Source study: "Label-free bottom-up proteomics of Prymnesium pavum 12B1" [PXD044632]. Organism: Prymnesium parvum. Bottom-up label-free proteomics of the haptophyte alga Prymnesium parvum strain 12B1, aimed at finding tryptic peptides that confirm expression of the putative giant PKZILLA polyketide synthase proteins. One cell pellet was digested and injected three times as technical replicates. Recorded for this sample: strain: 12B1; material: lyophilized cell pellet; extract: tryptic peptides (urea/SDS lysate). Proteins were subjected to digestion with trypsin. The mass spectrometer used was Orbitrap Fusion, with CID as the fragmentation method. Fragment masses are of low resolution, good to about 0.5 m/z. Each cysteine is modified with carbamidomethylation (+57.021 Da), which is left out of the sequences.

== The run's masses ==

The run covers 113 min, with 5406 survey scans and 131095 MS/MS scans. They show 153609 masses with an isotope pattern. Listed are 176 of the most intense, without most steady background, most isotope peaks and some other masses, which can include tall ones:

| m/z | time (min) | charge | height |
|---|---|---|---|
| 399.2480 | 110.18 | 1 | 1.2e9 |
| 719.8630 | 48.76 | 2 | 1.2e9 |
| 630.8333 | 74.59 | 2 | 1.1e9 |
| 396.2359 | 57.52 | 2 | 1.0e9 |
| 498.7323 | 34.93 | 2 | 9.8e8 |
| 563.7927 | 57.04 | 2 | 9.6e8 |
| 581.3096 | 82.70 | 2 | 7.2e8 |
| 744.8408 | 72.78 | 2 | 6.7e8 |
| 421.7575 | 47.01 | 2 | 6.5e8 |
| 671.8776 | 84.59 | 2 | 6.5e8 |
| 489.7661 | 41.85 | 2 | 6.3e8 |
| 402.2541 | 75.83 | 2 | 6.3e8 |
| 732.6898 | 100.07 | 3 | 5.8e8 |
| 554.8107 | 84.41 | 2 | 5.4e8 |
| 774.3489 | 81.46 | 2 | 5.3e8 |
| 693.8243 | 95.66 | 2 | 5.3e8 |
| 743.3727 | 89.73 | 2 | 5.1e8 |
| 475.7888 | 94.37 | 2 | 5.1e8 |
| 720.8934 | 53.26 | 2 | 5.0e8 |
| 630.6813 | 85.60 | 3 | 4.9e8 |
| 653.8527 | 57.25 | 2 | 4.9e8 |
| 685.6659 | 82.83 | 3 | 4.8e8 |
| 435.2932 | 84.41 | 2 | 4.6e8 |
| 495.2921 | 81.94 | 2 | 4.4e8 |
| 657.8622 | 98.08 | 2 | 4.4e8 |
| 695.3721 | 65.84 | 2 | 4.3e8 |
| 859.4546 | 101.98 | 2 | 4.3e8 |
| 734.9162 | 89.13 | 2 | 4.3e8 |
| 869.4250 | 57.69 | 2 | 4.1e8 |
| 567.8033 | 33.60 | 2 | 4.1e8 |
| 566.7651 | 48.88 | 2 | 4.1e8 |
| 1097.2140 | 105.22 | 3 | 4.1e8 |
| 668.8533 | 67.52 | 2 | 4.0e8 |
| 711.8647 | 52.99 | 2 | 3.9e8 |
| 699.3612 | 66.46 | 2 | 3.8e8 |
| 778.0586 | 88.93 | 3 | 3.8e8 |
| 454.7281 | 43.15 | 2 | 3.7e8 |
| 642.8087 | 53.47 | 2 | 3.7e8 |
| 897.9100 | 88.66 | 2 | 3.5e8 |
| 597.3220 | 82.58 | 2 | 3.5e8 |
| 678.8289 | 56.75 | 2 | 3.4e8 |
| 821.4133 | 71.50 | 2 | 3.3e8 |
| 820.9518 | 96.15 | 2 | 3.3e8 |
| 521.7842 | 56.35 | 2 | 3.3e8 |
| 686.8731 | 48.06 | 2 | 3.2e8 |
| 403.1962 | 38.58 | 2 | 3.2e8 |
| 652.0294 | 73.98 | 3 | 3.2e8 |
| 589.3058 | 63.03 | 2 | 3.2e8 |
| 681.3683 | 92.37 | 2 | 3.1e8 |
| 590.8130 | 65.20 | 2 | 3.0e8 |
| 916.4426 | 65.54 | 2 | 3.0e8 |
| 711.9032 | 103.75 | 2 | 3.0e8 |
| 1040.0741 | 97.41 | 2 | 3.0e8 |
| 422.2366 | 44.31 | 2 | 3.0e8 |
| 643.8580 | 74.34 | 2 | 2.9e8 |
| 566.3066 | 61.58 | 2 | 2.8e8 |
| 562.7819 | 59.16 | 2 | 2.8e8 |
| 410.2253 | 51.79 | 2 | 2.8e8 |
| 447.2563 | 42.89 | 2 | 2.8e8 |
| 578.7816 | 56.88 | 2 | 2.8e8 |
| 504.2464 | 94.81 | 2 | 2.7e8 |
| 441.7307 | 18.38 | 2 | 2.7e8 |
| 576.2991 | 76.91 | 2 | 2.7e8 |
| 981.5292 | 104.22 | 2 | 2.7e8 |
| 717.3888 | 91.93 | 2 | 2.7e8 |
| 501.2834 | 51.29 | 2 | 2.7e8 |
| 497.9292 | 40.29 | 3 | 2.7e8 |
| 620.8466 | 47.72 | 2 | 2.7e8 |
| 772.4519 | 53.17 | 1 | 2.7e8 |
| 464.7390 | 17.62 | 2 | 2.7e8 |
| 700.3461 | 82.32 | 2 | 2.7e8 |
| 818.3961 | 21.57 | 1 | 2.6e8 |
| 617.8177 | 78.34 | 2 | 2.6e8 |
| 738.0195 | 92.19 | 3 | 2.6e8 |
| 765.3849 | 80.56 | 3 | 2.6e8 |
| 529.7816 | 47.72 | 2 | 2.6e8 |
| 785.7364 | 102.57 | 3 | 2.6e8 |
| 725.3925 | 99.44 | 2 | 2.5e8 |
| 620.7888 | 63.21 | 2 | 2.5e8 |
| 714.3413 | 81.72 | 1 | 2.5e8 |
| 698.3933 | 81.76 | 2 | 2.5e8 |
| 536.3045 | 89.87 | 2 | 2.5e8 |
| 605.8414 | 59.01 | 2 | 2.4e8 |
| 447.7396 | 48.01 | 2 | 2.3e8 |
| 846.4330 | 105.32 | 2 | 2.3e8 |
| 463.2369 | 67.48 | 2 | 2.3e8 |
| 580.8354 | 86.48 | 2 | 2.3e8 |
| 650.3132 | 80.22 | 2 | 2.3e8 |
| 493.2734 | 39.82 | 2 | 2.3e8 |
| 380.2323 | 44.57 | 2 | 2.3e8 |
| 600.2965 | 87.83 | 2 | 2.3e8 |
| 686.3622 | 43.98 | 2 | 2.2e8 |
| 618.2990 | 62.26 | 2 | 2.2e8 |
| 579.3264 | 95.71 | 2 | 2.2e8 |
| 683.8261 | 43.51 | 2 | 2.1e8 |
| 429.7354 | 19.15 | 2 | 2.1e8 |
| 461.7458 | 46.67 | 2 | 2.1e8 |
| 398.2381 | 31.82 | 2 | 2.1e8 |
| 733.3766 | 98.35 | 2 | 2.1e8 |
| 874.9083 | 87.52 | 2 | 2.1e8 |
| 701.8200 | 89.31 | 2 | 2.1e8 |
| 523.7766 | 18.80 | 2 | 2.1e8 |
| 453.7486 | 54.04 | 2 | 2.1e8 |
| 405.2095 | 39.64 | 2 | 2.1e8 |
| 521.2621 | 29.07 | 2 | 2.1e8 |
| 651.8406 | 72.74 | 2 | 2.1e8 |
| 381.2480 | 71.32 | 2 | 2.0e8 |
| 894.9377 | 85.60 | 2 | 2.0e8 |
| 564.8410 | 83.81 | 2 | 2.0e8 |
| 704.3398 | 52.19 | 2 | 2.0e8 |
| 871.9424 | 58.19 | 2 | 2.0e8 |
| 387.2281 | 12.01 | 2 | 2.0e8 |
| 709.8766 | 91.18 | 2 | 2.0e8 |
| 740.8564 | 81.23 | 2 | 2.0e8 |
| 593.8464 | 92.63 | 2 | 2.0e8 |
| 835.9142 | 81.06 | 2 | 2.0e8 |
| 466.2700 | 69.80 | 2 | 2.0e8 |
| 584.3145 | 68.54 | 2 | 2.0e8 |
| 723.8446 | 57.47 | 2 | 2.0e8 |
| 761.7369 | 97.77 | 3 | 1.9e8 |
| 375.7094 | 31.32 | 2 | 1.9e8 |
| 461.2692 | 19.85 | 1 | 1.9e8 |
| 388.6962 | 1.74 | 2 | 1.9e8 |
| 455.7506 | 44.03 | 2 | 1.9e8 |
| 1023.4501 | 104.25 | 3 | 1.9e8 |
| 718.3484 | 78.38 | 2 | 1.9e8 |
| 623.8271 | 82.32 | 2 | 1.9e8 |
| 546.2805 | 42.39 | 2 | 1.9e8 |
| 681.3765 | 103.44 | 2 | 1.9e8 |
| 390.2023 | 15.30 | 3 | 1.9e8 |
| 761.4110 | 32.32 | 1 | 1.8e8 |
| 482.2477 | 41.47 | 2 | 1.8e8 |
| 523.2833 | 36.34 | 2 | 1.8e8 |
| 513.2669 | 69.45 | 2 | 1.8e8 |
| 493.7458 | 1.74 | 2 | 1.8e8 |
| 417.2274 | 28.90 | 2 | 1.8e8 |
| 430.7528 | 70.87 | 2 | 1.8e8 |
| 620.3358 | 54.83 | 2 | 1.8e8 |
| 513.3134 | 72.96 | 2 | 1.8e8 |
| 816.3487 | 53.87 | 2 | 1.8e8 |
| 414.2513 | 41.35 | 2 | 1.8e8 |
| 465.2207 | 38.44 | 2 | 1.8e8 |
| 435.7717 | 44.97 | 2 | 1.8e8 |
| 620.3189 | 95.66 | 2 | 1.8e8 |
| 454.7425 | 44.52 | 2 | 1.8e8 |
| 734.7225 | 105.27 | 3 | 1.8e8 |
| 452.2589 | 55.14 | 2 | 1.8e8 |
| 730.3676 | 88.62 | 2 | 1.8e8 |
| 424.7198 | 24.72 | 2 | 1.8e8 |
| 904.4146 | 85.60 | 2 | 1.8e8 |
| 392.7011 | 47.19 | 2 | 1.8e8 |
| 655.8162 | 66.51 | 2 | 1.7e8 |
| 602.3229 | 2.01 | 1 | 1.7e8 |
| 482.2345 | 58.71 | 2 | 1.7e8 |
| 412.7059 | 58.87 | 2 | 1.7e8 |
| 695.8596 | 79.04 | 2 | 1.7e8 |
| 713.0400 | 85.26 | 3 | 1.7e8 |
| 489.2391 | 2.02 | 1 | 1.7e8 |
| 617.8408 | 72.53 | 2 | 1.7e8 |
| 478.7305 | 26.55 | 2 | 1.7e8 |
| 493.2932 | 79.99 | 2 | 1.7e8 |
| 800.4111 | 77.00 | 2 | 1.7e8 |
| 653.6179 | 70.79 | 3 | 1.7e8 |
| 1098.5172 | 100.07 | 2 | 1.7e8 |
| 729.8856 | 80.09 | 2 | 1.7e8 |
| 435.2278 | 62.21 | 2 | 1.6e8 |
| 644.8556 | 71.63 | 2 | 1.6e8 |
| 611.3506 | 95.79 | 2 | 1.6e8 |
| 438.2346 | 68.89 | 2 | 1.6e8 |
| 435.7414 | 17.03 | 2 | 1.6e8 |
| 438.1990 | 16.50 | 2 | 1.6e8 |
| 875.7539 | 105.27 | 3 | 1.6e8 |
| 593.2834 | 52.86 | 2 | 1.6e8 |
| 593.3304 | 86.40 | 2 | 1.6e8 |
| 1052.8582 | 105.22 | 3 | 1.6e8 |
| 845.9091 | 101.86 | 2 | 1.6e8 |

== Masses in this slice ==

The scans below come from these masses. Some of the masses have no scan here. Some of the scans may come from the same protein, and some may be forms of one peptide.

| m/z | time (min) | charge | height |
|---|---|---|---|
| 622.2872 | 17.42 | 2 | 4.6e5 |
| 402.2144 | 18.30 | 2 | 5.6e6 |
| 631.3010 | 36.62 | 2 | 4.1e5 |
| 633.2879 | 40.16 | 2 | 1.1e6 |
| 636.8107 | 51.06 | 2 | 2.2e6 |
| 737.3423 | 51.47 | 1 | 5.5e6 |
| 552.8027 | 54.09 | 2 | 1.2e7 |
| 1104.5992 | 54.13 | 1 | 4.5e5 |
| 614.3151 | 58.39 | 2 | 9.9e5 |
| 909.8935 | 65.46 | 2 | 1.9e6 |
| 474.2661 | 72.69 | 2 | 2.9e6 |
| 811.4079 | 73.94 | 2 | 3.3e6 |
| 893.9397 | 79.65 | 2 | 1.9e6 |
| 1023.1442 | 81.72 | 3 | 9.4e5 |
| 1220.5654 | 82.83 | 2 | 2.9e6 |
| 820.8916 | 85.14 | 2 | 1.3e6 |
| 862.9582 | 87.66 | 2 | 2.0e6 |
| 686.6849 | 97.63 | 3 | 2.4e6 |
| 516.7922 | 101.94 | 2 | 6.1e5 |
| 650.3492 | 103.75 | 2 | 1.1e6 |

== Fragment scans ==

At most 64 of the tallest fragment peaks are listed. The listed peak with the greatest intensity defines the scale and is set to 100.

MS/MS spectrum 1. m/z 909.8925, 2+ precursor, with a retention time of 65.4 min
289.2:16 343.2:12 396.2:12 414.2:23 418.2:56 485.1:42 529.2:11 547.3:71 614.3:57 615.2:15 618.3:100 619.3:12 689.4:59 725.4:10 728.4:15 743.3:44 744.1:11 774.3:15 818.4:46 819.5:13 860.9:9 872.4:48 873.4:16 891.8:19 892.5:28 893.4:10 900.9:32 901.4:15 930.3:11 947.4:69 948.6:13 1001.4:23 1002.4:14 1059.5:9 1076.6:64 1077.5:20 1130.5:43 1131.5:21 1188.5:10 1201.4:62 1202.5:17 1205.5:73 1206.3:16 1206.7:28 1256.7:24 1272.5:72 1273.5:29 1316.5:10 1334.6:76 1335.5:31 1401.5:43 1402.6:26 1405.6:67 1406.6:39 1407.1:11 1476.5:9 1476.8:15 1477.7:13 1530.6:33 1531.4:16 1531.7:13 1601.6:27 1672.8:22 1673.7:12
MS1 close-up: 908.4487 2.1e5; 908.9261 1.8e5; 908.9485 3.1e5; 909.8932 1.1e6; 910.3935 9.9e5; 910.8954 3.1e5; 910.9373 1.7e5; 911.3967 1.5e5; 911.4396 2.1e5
Identified fragments:
- 289.2: y3 +AAK
- 418.2: y4 +E
- 547.3: y5 +E
- 618.3: y6 +A
- 689.4: y7 +A
- 818.4: y8 +E
- 947.4: y9 +E
- 1076.6: y10 +E
- 1205.5: y11 +E
- 1334.6: y12 +E
- 1405.6: y13 +A
- 1476.5: y14 +A
- 774.3: y15 2+ +A
- 343.2: b4
- 414.2: b5 +A
- 485.1: b6 +A
- 614.3: b7 +E
- 743.3: b8 +E
- 872.4: b9 +E
- 1001.4: b10 +E
- 1130.5: b11 +E
- 1201.4: b12 +A
- 1272.5: b13 +A
- 1401.5: b14 +E
- 1530.6: b15 +E
- 1601.6: b16 +A
- 1672.8: b17 +A
- 529.2: y5-H2O
- 930.3: y9-NH3
- 1059.5: y10-NH3
- 1188.5: y11-NH3
- 1316.5: y12-H2O
- 396.2: b5-H2O
- 725.4: b8-H2O
- 900.9: prec-H2O 2+
- 615.2: b7 M+1
- 619.3: y6 M+1
- 744.1: b8 M+1
- 819.5: y8 M+1
- 873.4: b9 M+1
- 948.6: y9 M+1
- 1002.4: b10 M+1
- 1077.5: y10 M+1
- 1131.5: b11 M+1
- 1202.5: b12 M+1
- 1206.3: y11 M+1
- 1273.5: b13 M+1
- 1335.5: y12 M+1
- 1402.6: b14 M+1
- 1406.6: y13 M+1
- 1673.7: b17 M+1
Peptide: AAEAAAEEEEEAAEEAAK [99%]

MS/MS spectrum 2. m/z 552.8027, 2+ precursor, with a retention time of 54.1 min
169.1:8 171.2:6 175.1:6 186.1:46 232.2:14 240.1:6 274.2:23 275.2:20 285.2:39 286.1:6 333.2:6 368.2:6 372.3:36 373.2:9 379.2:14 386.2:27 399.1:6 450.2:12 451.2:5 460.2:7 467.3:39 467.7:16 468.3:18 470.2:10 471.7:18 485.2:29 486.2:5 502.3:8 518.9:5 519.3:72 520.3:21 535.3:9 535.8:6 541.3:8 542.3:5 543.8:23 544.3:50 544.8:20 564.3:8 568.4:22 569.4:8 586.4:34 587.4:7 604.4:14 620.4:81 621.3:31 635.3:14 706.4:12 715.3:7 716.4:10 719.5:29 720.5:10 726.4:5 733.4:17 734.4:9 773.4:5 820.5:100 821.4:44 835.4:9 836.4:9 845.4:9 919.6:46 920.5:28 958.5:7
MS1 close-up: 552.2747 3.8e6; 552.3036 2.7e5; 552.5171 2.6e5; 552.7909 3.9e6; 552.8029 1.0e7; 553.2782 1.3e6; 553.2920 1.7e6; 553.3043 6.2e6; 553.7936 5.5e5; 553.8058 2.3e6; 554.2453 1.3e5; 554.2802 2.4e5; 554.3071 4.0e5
Identified fragments:
- 275.2: y2 +QK
- 372.3: y3 +P
- 519.3: y4 +F
- 620.4: y5 +T
- 719.5: y6 +V
- 820.5: y7 +T
- 919.6: y8 +V
- 460.2: y8 2+
- 186.1: b2 +GQ
- 285.2: b3 +V
- 386.2: b4 +T
- 485.2: b5 +V
- 586.4: b6 +T
- 733.4: b7 +F
- 958.5: b9 +PQ
- 502.3: y4-NH3
- 169.1: b2-NH3
- 368.2: b4-H2O
- 467.3: b5-H2O
- 568.4: b6-H2O
- 716.4: b7-NH3
- 544.3: prec-H2O 2+
- 373.2: y3 M+1
- 486.2: b5 M+1
- 520.3: y4 M+1
- 587.4: b6 M+1
- 621.3: y5 M+1
- 720.5: y6 M+1
- 734.4: b7 M+1
- 821.4: y7 M+1
- 920.5: y8 M+1
Peptide: GQVTVTFPQK [99%]

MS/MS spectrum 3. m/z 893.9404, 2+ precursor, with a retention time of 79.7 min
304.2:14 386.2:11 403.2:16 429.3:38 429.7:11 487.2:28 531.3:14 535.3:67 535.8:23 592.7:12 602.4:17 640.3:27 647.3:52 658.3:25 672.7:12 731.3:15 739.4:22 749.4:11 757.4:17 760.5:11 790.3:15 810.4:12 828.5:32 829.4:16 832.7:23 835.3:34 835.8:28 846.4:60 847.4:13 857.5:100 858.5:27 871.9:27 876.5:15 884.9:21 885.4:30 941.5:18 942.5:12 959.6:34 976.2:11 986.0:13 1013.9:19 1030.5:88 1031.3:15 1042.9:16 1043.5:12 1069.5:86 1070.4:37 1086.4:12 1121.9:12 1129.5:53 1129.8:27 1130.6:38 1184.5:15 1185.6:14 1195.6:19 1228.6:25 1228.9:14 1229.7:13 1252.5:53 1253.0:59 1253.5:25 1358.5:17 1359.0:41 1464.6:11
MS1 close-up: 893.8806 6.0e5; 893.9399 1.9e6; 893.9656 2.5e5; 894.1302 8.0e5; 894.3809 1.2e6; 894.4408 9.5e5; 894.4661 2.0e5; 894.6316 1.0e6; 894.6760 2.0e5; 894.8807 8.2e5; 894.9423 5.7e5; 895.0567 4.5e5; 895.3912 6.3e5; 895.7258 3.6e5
Identified fragments:
- 304.2: y2 +ER
- 403.2: y3 +V
- 531.3: y4 +Q
- 602.4: y5 +A
- 731.3: y6 +E
- 846.4: y7 +D
- 959.6: y8 +L
- 1030.5: y9 +A
- 1129.5: y10 +V
- 1228.6: y11 +V
- 658.3: b7
- 757.4: b8 +V
- 828.5: b9 +A
- 941.5: b10 +L
- 386.2: y3-NH3
- 640.3: b7-H2O
- 739.4: b8-H2O
- 810.4: b9-H2O
- 885.4: prec-H2O 2+
- 829.4: b9 M+1
- 847.4: y7 M+1
- 942.5: b10 M+1
- 1031.3: y9 M+1
Peptide: VDDAGTVVALDEAQVER [99%]

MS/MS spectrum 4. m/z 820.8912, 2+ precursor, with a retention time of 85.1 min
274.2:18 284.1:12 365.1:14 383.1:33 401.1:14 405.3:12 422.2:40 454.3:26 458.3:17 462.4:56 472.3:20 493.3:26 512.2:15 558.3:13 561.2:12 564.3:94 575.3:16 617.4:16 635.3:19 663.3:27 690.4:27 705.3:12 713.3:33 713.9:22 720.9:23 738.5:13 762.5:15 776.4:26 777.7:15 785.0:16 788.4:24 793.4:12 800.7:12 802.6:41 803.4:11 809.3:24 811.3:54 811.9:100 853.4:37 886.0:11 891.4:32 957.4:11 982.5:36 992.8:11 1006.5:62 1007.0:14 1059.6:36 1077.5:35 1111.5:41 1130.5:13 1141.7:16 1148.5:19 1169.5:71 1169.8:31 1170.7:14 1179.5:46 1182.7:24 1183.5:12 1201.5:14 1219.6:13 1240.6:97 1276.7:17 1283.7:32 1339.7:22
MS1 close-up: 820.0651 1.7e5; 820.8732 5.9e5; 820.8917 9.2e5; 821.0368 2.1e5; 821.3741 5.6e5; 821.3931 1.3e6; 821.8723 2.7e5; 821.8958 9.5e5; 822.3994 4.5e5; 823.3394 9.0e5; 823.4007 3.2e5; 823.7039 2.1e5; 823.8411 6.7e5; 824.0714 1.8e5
Identified fragments:
- 365.1: y3 +SMK
- 422.2: y4 +G
- 493.3: y5 +A
- 564.3: y6 +A
- 663.3: y7 +V
- 776.4: y8 +L
- 891.4: y9 +D
- 1006.5: y10 +D
- 1169.5: y11 +Y
- 1240.6: y12 +A
- 1339.7: y13 +V
- 720.9: y14 2+ +T
- 401.1: b4
- 472.3: b5 +A
- 635.3: b6 +Y
- 1077.5: b10
- 1148.5: b11 +A
- 1219.6: b12 +A
- 1276.7: b13 +G
- 284.1: b3-H2O
- 383.1: b4-H2O
- 454.3: b5-H2O
- 617.4: b6-H2O
- 1130.5: b11-H2O
- 1201.5: b12-H2O
- 274.2: a3
- 811.9: prec-H2O 2+
Peptide: AETVAYDDLVAAGSMK [99%]

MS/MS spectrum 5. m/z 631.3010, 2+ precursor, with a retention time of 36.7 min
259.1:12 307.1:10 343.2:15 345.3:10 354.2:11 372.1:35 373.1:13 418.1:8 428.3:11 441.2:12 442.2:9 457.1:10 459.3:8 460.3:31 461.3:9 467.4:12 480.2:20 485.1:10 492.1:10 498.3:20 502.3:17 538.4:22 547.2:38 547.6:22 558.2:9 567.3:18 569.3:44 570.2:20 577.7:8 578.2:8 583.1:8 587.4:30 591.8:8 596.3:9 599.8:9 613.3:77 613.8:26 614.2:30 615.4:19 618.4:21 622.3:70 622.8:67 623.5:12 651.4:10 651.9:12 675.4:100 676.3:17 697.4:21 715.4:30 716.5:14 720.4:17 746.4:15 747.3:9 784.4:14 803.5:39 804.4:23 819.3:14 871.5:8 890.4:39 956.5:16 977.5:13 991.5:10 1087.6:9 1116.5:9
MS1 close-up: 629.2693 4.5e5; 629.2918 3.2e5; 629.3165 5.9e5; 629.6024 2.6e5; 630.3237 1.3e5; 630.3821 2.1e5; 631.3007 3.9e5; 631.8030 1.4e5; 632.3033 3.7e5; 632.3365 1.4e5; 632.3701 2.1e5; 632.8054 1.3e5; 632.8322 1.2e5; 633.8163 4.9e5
Identified fragments:
- 345.3: y3 +VAR
- 460.3: y4 +D
- 547.2: y5 +S
- 618.4: y6 +A
- 675.4: y7 +G
- 746.4: y8 +A
- 803.5: y9 +G
- 890.4: y10 +S
- 502.3: y11 2+ +L
- 259.1: b2 +EE
- 372.1: b3 +L
- 459.3: b4 +S
- 587.4: b6 +GA
- 715.4: b8 +GA
- 1087.6: b12
- 354.2: b3-H2O
- 441.2: b4-H2O
- 498.3: b5-H2O
- 569.3: b6-H2O
- 697.4: b8-H2O
- 784.4: b9-H2O
- 622.3: prec-H2O 2+
- 373.1: b3 M+1
- 461.3: y4 M+1
- 570.2: b6-H2O M+1
- 676.3: y7 M+1
- 716.5: b8 M+1
- 747.3: y8 M+1
- 804.4: y9 M+1
Peptide: EELSGAGASDVAR [99%]

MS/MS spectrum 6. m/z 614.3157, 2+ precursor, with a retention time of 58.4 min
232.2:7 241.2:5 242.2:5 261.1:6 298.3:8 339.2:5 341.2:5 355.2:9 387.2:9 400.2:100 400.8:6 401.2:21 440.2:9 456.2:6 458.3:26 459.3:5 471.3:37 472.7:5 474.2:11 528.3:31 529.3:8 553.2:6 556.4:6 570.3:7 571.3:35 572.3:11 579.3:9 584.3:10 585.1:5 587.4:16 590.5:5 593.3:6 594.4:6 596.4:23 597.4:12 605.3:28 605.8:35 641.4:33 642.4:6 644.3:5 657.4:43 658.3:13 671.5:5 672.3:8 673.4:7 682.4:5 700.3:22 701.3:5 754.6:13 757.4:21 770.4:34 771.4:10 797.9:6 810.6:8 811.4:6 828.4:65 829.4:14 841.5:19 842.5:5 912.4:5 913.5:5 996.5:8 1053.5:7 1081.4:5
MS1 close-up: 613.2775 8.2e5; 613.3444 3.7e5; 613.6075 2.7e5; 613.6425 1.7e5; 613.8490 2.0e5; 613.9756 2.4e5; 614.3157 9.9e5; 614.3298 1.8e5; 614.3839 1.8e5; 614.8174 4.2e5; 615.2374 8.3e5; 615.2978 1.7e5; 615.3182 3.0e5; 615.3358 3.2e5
Identified fragments:
- 232.2: y2 +GR
- 400.2: y4 +PA
- 528.3: y5 +Q
- 657.4: y6 +E
- 770.4: y7 +I
- 841.5: y8 +A
- 387.2: b4
- 458.3: b5 +A
- 571.3: b6 +I
- 700.3: b7 +E
- 828.4: b8 +Q
- 996.5: b10 +PA
- 1053.5: b11 +G
- 298.3: b3-H2O
- 440.2: b5-H2O
- 682.4: b7-H2O
- 672.3: a7
- 605.3: prec-H2O 2+
- 459.3: b5 M+1
- 529.3: y5 M+1
- 572.3: b6 M+1
- 658.3: y6 M+1
- 701.3: b7 M+1
- 771.4: y7 M+1
- 829.4: b8 M+1
- 842.5: y8 M+1
Peptide: DSLAAIEQPAGR [99%]

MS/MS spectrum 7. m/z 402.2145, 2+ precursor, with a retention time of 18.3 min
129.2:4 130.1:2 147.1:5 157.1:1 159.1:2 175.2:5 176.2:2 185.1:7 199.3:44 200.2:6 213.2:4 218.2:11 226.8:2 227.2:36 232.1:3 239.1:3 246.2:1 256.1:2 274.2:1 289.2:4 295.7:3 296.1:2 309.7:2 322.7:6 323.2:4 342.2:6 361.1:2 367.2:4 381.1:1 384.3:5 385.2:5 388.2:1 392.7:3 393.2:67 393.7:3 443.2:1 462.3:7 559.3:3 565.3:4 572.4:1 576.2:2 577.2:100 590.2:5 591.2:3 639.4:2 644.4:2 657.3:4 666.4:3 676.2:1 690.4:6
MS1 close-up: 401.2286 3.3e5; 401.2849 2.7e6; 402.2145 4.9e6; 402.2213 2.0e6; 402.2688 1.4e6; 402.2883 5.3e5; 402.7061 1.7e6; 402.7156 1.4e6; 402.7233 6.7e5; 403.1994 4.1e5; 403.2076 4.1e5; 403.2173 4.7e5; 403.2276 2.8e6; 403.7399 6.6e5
Identified fragments:
- 175.2: y1 +R
- 232.1: y2 +G
- 361.1: y3 +E
- 577.2: y5 +SE
- 690.4: y6 +L
- 227.2: b2 +LL
- 559.3: y5-H2O
- 199.3: a2
- 393.2: prec-H2O 2+
Peptide: LLSEEGR [50%]; alternatively LLDESAR [15%]; alternatively anything else [35%]
The fragments do not clearly separate these candidates.

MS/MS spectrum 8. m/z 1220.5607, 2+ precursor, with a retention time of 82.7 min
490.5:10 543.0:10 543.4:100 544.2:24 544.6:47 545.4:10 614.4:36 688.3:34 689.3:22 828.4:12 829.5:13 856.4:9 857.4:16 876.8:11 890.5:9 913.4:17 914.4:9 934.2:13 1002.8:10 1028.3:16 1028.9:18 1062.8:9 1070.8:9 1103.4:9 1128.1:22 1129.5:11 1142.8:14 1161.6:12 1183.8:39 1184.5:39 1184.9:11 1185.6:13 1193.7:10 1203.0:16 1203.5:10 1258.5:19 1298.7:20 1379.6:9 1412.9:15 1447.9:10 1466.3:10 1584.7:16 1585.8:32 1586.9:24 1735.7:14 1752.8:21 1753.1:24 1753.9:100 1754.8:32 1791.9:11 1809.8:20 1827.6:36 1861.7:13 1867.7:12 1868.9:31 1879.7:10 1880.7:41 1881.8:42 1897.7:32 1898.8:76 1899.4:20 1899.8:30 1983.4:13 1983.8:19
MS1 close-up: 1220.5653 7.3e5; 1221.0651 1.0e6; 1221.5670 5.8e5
Identified fragments:
- 543.4: y5
- 614.4: y6 +A
- 1183.8: y11
- 1412.9: y13 +DN
- 1584.7: y15 +GD
- 1752.8: y17 +PA
- 1867.7: y18 +D
- 688.3: b7
- 856.4: b9 +PA
- 913.4: b10 +G
- 1028.3: b11 +D
- 1897.7: b19
- 1809.8: b18-NH3
- 1879.7: b19-H2O
- 1880.7: b19-NH3
- 544.2: y5 M+1
- 914.4: b10 M+1
- 1881.8: b19-NH3 M+1
Peptide: VSEAADDPAGDDNPEETLAPSIVK [90%]

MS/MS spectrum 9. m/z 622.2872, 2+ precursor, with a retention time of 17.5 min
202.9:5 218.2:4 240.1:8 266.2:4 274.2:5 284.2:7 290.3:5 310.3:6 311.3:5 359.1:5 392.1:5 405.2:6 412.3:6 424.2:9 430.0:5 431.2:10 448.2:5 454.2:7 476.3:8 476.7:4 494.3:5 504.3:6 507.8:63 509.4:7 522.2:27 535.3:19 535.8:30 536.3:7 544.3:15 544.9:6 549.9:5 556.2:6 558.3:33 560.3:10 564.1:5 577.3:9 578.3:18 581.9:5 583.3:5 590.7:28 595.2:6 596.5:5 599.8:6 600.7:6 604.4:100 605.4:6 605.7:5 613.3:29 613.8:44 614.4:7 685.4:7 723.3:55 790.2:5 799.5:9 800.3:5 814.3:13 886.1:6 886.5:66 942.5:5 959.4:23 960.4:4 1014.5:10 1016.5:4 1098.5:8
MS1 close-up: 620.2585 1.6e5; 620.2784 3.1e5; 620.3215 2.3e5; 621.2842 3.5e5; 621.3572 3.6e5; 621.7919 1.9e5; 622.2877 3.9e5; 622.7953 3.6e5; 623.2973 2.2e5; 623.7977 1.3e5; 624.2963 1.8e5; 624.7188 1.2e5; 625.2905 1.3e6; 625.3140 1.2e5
Identified fragments:
- 284.2: y2 +HK
- 454.2: y4 +GL
- 583.3: y5 +E
- 799.5: y7 +SE
- 959.4: y8 +C
- 544.3: y9 2+ +Q
- 790.2: b7
- 266.2: y2-H2O
- 535.3: y9-H2O 2+
- 504.3: a5
- 613.3: prec-H2O 2+
- 800.3: y7 M+1
Peptide: GVQCSEEGLHK [90%]

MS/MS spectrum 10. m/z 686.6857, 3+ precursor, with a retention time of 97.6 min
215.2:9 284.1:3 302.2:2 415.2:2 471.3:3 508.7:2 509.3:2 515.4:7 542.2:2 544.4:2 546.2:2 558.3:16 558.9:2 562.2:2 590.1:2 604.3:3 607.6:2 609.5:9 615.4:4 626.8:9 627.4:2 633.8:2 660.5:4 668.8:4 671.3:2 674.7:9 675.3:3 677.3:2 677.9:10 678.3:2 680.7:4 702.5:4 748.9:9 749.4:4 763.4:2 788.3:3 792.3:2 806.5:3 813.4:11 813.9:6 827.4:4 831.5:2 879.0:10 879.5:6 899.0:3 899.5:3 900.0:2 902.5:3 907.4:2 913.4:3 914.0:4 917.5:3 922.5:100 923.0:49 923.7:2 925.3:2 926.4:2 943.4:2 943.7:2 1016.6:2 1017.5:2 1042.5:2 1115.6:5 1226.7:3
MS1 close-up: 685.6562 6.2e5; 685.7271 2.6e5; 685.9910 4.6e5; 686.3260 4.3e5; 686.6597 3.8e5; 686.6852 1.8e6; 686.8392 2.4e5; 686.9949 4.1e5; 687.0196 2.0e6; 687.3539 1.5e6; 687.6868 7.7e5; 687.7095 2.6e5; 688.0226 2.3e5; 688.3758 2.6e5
Identified fragments:
- 515.4: y5
- 1115.6: y11
- 558.3: y11 2+
- 626.8: y12 2+ +H
- 748.9: y14 2+ +MI
- 813.4: y15 2+ +E
- 879.0: y16 2+ +M
- 922.5: y17 2+ +S
- 215.2: b2 +TL
- 302.2: b3 +S
- 562.2: b5 +ME
- 806.5: b7 +MI
- 943.4: b8 +H
- 609.5: y17-H2O 3+
- 284.1: b3-H2O
- 675.3: b6-H2O
- 788.3: b7-H2O
- 674.7: y13-H2O 2+ or y13-NH3 2+
Peptide: TLSMEMIHPGPYSVGIIGR [99%]

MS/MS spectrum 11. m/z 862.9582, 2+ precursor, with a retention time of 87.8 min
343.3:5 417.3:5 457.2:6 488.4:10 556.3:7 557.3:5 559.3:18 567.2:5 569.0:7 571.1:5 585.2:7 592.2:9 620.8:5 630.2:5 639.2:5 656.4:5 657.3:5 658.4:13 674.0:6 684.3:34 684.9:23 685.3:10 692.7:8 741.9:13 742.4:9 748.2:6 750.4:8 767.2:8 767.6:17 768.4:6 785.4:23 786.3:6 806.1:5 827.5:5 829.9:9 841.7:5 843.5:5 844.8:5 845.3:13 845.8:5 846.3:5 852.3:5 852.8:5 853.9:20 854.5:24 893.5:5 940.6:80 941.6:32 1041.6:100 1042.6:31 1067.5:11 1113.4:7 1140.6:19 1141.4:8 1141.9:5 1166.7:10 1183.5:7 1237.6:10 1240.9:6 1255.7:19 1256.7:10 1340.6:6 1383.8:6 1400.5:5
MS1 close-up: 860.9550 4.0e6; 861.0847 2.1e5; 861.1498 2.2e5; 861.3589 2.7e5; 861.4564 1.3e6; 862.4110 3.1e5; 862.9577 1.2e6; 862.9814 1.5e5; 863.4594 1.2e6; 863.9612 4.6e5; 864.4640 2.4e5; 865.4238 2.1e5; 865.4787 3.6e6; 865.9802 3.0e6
Identified fragments:
- 417.3: y3 +IER
- 488.4: y4 +A
- 559.3: y5 +A
- 658.4: y6 +V
- 843.5: y8 +NA
- 940.6: y9 +P
- 1041.6: y10 +T
- 1140.6: y11 +V
- 1255.7: y12 +D
- 1383.8: y13 +Q
- 692.7: y13 2+
- 741.9: y14 2+ +V
- 585.2: b5
- 684.3: b6 +V
- 785.4: b7 +T
- 1067.5: b10 +PNA
- 1166.7: b11 +V
- 1237.6: b12 +A
- 567.2: b5-H2O
- 656.4: a6
- 853.9: prec-H2O 2+
- 786.3: b7 M+1
- 941.6: y9 M+1
- 1042.6: y10 M+1
- 1141.4: y11 M+1
- 1256.7: y12 M+1
Peptide: IEVQDVTPNAVAAIER [99%]

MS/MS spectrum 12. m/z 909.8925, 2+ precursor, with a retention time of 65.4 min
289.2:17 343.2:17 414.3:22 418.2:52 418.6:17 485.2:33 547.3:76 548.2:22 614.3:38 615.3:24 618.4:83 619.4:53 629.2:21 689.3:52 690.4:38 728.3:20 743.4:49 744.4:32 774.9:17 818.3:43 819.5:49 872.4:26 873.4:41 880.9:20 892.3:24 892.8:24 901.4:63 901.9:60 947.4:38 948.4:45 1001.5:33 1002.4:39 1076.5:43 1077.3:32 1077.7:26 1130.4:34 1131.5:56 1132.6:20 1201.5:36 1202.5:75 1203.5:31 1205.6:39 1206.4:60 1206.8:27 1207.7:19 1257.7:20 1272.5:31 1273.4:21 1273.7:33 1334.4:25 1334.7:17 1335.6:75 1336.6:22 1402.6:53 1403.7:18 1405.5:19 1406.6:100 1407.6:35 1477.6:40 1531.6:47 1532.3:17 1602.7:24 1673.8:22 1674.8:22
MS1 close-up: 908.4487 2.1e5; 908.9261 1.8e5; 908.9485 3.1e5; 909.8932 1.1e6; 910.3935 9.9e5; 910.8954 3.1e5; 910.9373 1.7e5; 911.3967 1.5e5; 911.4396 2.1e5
The same precursor as scan 1 and at about the same time. The peaks in common include that scan's y5, y6, y7, y8, y9, y10, y11 and y12.
Identified fragments:
- 289.2: y3 +AAK
- 418.2: y4 +E
- 547.3: y5 +E
- 618.4: y6 +A
- 689.3: y7 +A
- 818.3: y8 +E
- 947.4: y9 +E
- 1076.5: y10 +E
- 1205.6: y11 +E
- 1334.7: y12 +E
- 343.2: b4
- 414.3: b5 +A
- 485.2: b6 +A
- 614.3: b7 +E
- 743.4: b8 +E
- 872.4: b9 +E
- 1001.5: b10 +E
- 1130.4: b11 +E
- 1201.5: b12 +A
- 1272.5: b13 +A
- 548.2: y5 M+1
- 1273.4: b13 M+1
Peptide: AAEAAAEEEEEAAEEAAK [99%]

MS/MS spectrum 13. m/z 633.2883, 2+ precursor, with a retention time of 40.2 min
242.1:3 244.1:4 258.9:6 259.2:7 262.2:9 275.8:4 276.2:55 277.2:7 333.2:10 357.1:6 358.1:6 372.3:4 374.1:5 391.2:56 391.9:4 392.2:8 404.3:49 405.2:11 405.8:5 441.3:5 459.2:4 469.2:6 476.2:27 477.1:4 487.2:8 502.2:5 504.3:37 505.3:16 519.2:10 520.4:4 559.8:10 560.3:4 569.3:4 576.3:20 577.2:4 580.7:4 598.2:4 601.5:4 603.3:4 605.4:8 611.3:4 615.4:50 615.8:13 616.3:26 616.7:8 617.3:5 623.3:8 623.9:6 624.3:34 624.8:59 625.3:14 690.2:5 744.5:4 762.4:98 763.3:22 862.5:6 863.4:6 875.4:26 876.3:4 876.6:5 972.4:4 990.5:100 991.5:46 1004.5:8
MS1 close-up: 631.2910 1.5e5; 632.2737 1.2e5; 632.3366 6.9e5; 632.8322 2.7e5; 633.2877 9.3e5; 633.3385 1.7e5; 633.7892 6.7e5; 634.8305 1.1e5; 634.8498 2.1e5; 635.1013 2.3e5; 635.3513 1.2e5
Identified fragments:
- 262.2: y2 +SR
- 333.2: y3 +A
- 404.3: y4 +A
- 519.2: y5 +D
- 576.3: y6 +G
- 762.4: y8 +EG
- 875.4: y9 +I
- 990.5: y10 +D
- 559.8: y11 2+ +Q
- 276.2: b2 +FQ
- 391.2: b3 +D
- 504.3: b4 +I
- 862.5: b8
- 1004.5: b10 +AA
- 244.1: y2-H2O
- 972.4: y10-H2O
- 259.2: b2-NH3
- 374.1: b3-NH3
- 487.2: b4-NH3
- 476.2: a4
- 605.4: a5
- 615.4: b5-H2O or y7-H2O
- 624.3: prec-H2O 2+
- 405.2: y4 M+1
- 505.3: b4 M+1
- 520.4: y5 M+1
- 577.2: y6 M+1
- 763.3: y8 M+1
- 876.3: y9 M+1
- 991.5: y10 M+1
Peptide: FQDIEGGDAASR [99%]

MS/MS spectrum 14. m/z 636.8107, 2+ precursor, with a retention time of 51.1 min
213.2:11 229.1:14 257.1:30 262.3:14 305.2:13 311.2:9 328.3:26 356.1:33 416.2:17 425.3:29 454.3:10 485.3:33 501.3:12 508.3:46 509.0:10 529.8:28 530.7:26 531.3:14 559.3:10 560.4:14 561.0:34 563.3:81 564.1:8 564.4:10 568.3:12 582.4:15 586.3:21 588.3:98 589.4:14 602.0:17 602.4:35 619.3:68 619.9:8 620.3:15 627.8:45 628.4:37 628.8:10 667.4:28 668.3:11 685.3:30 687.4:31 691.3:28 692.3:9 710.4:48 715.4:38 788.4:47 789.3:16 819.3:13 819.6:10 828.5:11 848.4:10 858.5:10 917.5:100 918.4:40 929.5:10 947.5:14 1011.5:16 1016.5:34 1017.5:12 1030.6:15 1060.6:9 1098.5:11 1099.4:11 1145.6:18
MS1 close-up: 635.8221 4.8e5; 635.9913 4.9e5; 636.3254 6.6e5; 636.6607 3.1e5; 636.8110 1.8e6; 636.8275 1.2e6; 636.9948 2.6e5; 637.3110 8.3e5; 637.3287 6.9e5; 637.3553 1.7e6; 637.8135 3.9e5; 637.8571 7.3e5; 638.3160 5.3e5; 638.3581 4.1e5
Identified fragments:
- 262.3: y2 +SR
- 425.3: y3 +Y
- 588.3: y4 +Y
- 687.4: y5 +V
- 788.4: y6 +T
- 917.5: y7 +E
- 1016.5: y8 +V
- 509.0: y8 2+
- 257.1: b4
- 356.1: b5 +V
- 485.3: b6 +E
- 586.3: b7 +T
- 685.3: b8 +V
- 848.4: b9 +Y
- 1011.5: b10 +Y
- 1098.5: b11 +S
- 568.3: b7-H2O
- 667.4: b8-H2O
- 229.1: a4
- 328.3: a5
- 627.8: prec-H2O 2+
- 589.4: y4 M+1
- 668.3: b8-H2O M+1
- 789.3: y6 M+1
- 918.4: y7 M+1
- 1017.5: y8 M+1
Peptide: AGGAVETVYYSR [99%]

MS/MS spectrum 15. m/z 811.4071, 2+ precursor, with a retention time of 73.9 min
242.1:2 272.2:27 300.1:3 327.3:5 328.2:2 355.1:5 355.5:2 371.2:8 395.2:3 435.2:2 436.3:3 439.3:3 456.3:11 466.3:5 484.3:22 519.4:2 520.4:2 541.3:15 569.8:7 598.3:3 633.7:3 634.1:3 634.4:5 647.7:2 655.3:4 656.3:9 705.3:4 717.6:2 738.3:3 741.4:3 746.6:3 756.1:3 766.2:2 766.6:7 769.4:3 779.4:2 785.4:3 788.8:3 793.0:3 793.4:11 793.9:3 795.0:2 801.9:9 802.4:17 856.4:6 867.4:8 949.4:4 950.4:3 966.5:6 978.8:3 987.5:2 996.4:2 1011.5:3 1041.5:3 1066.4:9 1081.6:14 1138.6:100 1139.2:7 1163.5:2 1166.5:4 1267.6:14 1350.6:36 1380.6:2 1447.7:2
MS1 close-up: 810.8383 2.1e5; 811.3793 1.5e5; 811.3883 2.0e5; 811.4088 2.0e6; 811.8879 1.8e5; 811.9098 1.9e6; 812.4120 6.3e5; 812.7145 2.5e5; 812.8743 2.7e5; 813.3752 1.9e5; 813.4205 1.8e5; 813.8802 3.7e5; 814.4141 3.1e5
Identified fragments:
- 272.2: y2 +PR
- 541.3: y5 +GPD
- 656.3: y6 +D
- 769.4: y7 +L
- 856.4: y8 +S
- 1041.5: y10 +GQ
- 1138.6: y11 +P
- 569.8: y11 2+
- 1267.6: y12 +E
- 634.4: y12 2+
- 242.1: b3 +ALG
- 355.1: b4 +L
- 1081.6: b11
- 1350.6: b14 +GPD
- 1447.7: b15 +P
- 327.3: a4
- 456.3: a5
- 484.3: y4 or b5
- 802.4: prec-H2O 2+
Peptide: ALGLEPGQSLDGPDPR [99%]

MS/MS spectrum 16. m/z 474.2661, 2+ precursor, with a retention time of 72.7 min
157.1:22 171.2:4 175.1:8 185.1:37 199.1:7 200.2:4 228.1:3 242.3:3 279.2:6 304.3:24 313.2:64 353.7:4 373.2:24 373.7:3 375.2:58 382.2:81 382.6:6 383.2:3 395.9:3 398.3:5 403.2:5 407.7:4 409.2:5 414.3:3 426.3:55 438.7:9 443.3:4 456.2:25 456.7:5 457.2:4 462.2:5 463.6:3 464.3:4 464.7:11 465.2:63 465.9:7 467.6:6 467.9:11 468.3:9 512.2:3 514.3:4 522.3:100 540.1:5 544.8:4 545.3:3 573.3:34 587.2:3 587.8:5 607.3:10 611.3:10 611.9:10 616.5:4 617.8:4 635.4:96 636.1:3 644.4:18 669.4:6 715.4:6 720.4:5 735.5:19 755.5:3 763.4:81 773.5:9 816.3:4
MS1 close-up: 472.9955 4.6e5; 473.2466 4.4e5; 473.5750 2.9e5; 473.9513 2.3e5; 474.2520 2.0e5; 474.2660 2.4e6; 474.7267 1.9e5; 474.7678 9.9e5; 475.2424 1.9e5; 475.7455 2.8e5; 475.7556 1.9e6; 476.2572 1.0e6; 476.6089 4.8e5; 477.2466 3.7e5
Identified fragments:
- 175.1: y1 +R
- 304.3: y2 +E
- 375.2: y3 +A
- 522.3: y4 +F
- 635.4: y5 +L
- 763.4: y6 +Q
- 382.2: y6 2+
- 438.7: y7 2+ +L
- 185.1: b2 +AL
- 313.2: b3 +Q
- 426.3: b4 +L
- 573.3: b5 +F
- 644.4: b6 +A
- 773.5: b7 +E
- 373.2: y6-H2O 2+
- 409.2: b4-NH3
- 755.5: b7-H2O
- 398.3: a4
- 157.1: a2 or y1-H2O
- 465.2: prec-H2O 2+
Peptide: ALQLFAER [99%]

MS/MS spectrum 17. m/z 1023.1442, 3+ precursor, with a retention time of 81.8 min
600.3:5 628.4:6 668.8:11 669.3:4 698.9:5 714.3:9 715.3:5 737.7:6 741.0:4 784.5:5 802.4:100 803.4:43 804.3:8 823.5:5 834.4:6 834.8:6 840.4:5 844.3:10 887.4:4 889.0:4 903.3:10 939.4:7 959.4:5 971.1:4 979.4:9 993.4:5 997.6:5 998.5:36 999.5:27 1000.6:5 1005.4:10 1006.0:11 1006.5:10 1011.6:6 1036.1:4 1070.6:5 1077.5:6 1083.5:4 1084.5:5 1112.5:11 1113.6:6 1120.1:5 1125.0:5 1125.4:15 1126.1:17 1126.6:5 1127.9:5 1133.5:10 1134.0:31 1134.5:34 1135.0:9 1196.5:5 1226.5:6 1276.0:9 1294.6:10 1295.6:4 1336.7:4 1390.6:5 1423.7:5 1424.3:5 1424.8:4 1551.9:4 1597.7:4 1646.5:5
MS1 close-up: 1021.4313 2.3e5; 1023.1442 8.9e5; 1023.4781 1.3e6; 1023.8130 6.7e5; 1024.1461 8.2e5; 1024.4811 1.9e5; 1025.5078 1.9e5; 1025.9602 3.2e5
Identified fragments:
- 802.4: y7
- 998.5: y9 +PV
- 1112.5: y10 +N
- 1226.5: y11 +N
- 823.5: y14 2+ +QQY
- 887.4: y15 2+ +Q
- 993.4: y17 2+ +IV
- 1294.6: b12
- 1134.0: b20 2+
- 803.4: y7 M+1
- 999.5: y9 M+1
- 1113.6: y10 M+1
- 1295.6: b12 M+1
Peptide: APNFAPEHMSIVQQQYNNPVPADDQTR [90%]

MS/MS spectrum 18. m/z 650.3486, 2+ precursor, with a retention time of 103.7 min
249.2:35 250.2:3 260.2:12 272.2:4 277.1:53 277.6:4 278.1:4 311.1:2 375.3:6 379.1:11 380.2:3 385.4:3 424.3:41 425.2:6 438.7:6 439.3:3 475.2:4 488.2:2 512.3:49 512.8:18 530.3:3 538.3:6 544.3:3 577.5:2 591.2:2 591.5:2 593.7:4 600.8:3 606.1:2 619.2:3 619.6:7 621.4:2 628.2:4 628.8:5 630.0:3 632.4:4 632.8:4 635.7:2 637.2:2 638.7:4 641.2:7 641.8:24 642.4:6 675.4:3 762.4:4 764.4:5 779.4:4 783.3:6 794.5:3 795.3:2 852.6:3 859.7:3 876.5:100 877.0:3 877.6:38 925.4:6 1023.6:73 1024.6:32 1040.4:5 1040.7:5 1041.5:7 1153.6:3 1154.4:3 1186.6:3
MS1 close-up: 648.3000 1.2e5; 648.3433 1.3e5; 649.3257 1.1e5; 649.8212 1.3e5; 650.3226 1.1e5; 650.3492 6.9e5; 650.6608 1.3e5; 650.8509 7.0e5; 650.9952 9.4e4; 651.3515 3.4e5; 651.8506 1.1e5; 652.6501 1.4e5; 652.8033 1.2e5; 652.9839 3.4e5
Identified fragments:
- 260.2: y2 +IK
- 375.3: y3 +D
- 538.3: y4 +Y
- 779.4: y6 +QI
- 876.5: y7 +P
- 1023.6: y8 +F
- 512.3: y8 2+
- 1186.6: y9 +Y
- 277.1: b2 +LY
- 424.3: b3 +F
- 925.4: b7
- 1040.4: b8 +D
- 1153.6: b9 +I
- 632.4: b5-NH3
- 249.2: a2
- 425.2: b3 M+1
- 1024.6: y8 M+1
Peptide: LYFPQIYDIK [99%]

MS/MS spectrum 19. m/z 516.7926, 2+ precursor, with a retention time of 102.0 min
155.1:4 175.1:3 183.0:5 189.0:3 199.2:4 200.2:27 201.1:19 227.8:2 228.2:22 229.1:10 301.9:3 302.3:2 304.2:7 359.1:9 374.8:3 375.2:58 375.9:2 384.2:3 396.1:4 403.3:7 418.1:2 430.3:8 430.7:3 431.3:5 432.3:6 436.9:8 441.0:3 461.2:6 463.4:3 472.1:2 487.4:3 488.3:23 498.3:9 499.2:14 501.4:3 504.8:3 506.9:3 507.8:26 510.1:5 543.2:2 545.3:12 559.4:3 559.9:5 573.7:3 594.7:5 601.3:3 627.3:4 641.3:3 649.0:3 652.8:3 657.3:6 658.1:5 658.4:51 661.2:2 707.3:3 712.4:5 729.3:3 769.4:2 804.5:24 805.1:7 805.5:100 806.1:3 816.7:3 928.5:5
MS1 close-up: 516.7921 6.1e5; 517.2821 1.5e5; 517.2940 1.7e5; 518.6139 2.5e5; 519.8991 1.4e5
Identified fragments:
- 175.1: y1 +R
- 304.2: y2 +E
- 488.3: y4 +LA
- 658.4: y6 +GL
- 805.5: y7 +F
- 403.3: y7 2+
- 228.2: b2 +NL
- 432.3: b4 +FG
- 545.3: b5 +L
- 712.4: b7-NH3
- 200.2: a2
- 375.2: y3 or b3
- 507.8: prec-H2O 2+
Peptide: NLFGLLAER [99%]

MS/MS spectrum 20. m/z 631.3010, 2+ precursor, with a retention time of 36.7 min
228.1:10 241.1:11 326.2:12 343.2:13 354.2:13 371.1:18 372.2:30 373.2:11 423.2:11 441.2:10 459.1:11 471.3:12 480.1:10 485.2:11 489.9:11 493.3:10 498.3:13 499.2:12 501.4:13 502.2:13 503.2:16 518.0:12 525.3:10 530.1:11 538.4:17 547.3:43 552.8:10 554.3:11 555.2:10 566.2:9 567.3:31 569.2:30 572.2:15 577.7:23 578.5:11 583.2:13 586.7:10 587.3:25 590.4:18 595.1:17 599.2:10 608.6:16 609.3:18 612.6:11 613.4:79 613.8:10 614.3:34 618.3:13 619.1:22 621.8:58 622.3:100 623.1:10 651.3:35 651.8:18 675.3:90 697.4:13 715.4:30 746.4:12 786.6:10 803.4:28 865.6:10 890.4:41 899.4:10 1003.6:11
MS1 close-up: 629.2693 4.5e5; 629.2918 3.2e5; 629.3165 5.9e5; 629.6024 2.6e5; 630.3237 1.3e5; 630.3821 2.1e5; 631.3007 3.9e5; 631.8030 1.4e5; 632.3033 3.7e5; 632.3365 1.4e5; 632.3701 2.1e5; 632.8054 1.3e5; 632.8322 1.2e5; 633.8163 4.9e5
Same precursor as scan 5 and at about the same time. Shared peaks include that scan's b6, b8, y5, y6, y7, y8, y9 and y10.
Identified fragments:
- 547.3: y5
- 618.3: y6 +A
- 675.3: y7 +G
- 746.4: y8 +A
- 803.4: y9 +G
- 890.4: y10 +S
- 1003.6: y11 +L
- 567.3: y12 2+ +E
- 372.2: b3 +EEL
- 459.1: b4 +S
- 587.3: b6 +GA
- 715.4: b8 +GA
- 241.1: b2-H2O
- 354.2: b3-H2O
- 441.2: b4-H2O
- 498.3: b5-H2O
- 569.2: b6-H2O
- 899.4: b10-H2O
- 622.3: prec-H2O 2+
- 373.2: b3 M+1
Peptide: EELSGAGASDVAR [99%]

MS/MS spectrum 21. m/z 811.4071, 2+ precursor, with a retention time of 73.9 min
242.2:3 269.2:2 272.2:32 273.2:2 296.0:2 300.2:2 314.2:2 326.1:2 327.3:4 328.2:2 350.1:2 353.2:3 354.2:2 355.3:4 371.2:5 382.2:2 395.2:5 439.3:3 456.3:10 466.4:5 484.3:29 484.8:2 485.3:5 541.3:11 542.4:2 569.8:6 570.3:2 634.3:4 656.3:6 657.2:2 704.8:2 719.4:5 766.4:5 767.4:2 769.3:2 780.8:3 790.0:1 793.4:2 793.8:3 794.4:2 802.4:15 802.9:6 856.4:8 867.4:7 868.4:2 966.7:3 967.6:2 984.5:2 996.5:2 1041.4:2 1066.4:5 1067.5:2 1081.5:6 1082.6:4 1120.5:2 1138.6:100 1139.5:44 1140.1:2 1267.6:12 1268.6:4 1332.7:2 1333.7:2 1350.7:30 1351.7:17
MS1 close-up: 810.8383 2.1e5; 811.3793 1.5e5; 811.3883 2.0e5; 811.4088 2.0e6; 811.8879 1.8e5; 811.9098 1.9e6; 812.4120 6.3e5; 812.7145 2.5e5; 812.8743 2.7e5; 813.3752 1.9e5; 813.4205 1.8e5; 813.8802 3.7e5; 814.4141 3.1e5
Same precursor as scan 15 and at about the same time. Recurring here: scan 15's y5, y6, y7, y8, y11, y11 2+, y12 and y12 2+.
Identified fragments:
- 272.2: y2 +PR
- 541.3: y5 +GPD
- 656.3: y6 +D
- 769.3: y7 +L
- 856.4: y8 +S
- 1138.6: y11 +PGQ
- 569.8: y11 2+
- 1267.6: y12 +E
- 634.3: y12 2+
- 719.4: y14 2+ +GL
- 242.2: b3 +ALG
- 355.3: b4 +L
- 766.4: b8
- 966.7: b10 +SL
- 1081.5: b11 +D
- 1350.7: b14 +GPD
- 1332.7: b14-H2O
- 327.3: a4
- 456.3: a5
- 484.3: y4 or b5
- 802.4: prec-H2O 2+
- 542.4: y5 M+1
- 657.2: y6 M+1
- 767.4: b8 M+1
- 1082.6: b11 M+1
- 1139.5: y11 M+1
- 1268.6: y12 M+1
- 1351.7: b14 M+1
Peptide: ALGLEPGQSLDGPDPR [99%]

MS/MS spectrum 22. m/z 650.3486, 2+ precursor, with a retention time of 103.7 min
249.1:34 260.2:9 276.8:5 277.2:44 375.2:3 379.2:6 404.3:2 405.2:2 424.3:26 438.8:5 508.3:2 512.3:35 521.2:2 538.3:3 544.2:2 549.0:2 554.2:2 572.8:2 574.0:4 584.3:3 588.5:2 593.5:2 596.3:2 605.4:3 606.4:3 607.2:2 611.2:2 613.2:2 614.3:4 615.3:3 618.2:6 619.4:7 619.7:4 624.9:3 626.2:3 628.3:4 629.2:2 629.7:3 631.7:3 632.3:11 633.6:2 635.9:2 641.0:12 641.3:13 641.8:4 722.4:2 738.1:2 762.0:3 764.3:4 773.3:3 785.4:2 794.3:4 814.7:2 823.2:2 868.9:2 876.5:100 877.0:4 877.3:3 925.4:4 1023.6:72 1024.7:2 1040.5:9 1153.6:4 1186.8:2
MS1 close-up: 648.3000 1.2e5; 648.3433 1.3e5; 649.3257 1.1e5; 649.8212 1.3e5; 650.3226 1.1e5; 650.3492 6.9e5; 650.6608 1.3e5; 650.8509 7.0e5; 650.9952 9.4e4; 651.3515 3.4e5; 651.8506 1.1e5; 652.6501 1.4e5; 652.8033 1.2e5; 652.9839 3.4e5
Same precursor as scan 18 and at about the same time. The peaks in common include scan 18's b8, b9, y2, y3, y4, y7, y8 and y8 2+.
Identified fragments:
- 260.2: y2 +IK
- 375.2: y3 +D
- 538.3: y4 +Y
- 876.5: y7 +PQI
- 438.8: y7 2+
- 1023.6: y8 +F
- 512.3: y8 2+
- 277.2: b2 +LY
- 424.3: b3 +F
- 925.4: b7
- 1040.5: b8 +D
- 1153.6: b9 +I
- 632.3: b5-NH3
- 249.1: a2
- 641.3: prec-H2O 2+
- 1024.7: y8 M+1
Peptide: LYFPQIYDIK [99%]

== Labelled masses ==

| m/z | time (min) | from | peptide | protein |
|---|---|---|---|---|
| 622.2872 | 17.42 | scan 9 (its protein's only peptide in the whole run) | GVQCSEEGLHK | Stress-response A/B barrel domain-containing protein (A0AB34JK65) (rests on one peptide) |
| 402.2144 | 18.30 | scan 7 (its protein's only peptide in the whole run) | LLSEEGR (only a guess) | Uncharacterized protein (A0AB34IH98), if the peptide is right (rests on one peptide) |
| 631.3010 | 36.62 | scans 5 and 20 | EELSGAGASDVAR | Uncharacterized protein (A0AB34K1F6) |
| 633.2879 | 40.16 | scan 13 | FQDIEGGDAASR | EF-hand domain-containing protein (A0AB34J7P0) |
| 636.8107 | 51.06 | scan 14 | AGGAVETVYYSR | Large ribosomal subunit protein uL15/eL18 domain-containing protein (A0AB34JAN4) |
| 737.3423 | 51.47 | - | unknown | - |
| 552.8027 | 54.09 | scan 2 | GQVTVTFPQK | 2Fe-2S ferredoxin-type domain-containing protein (A0AB34J7E1) |
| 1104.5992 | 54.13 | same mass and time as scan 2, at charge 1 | GQVTVTFPQK | 2Fe-2S ferredoxin-type domain-containing protein (A0AB34J7E1) |
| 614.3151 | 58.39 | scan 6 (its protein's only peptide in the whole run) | DSLAAIEQPAGR | SURF1-like protein (A0AB34J4K7) (rests on one peptide) |
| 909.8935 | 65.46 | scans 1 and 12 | AAEAAAEEEEEAAEEAAK | Large ribosomal subunit protein uL15/eL18 domain-containing protein (A0AB34JAN4) |
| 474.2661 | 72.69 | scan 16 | ALQLFAER | 4-(cytidine 5'-diphospho)-2-C-methyl-D-erythritol kinase (A0AB34JBJ0) |
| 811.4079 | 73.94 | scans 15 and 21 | ALGLEPGQSLDGPDPR | 4-(cytidine 5'-diphospho)-2-C-methyl-D-erythritol kinase (A0AB34JBJ0) |
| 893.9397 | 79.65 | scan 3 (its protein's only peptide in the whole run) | VDDAGTVVALDEAQVER | Bromo domain-containing protein (A0AB34JYT2) (rests on one peptide) |
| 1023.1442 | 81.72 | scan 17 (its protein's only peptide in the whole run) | APNFAPEHMSIVQQQYNNPVPADDQTR | Uncharacterized protein (A0AB34JZ59) (rests on one peptide) |
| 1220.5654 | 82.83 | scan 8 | VSEAADDPAGDDNPEETLAPSIVK | Uncharacterized protein (A0AB34IGC9) |
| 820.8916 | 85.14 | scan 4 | AETVAYDDLVAAGSMK | Obg-like ATPase 1 (A0AB34KC67) |
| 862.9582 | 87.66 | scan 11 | IEVQDVTPNAVAAIER | Large ribosomal subunit protein uL15/eL18 domain-containing protein (A0AB34JAN4) |
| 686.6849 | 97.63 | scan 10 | TLSMEMIHPGPYSVGIIGR | Uncharacterized protein (A0AB34IGC9) |
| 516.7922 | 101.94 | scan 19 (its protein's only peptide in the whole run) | NLFGLLAER | Uncharacterized protein (A0AB34K6A1) (rests on one peptide) |
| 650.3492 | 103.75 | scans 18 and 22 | LYFPQIYDIK | poly(A)-specific ribonuclease (A0AB34JL14) |

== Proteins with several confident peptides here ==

- Scans 1, 11, 12 and 14: 3 peptides of Large ribosomal subunit protein uL15/eL18 domain-containing protein (AB1Y20_002992, A0AB34JAN4). These scans cover residues 198-225 and 312-329 of its 344 residues.
- Scans 8 and 10: 2 peptides of Uncharacterized protein (AB1Y20_014450, A0AB34IGC9). These scans cover residues 29-47 and 65-88 of its 101 residues.
- Scans 15, 16 and 21: 2 peptides of 4-(cytidine 5'-diphospho)-2-C-methyl-D-erythritol kinase (AB1Y20_002504, A0AB34JBJ0). These scans cover residues 150-157 and 263-278 of its 389 residues.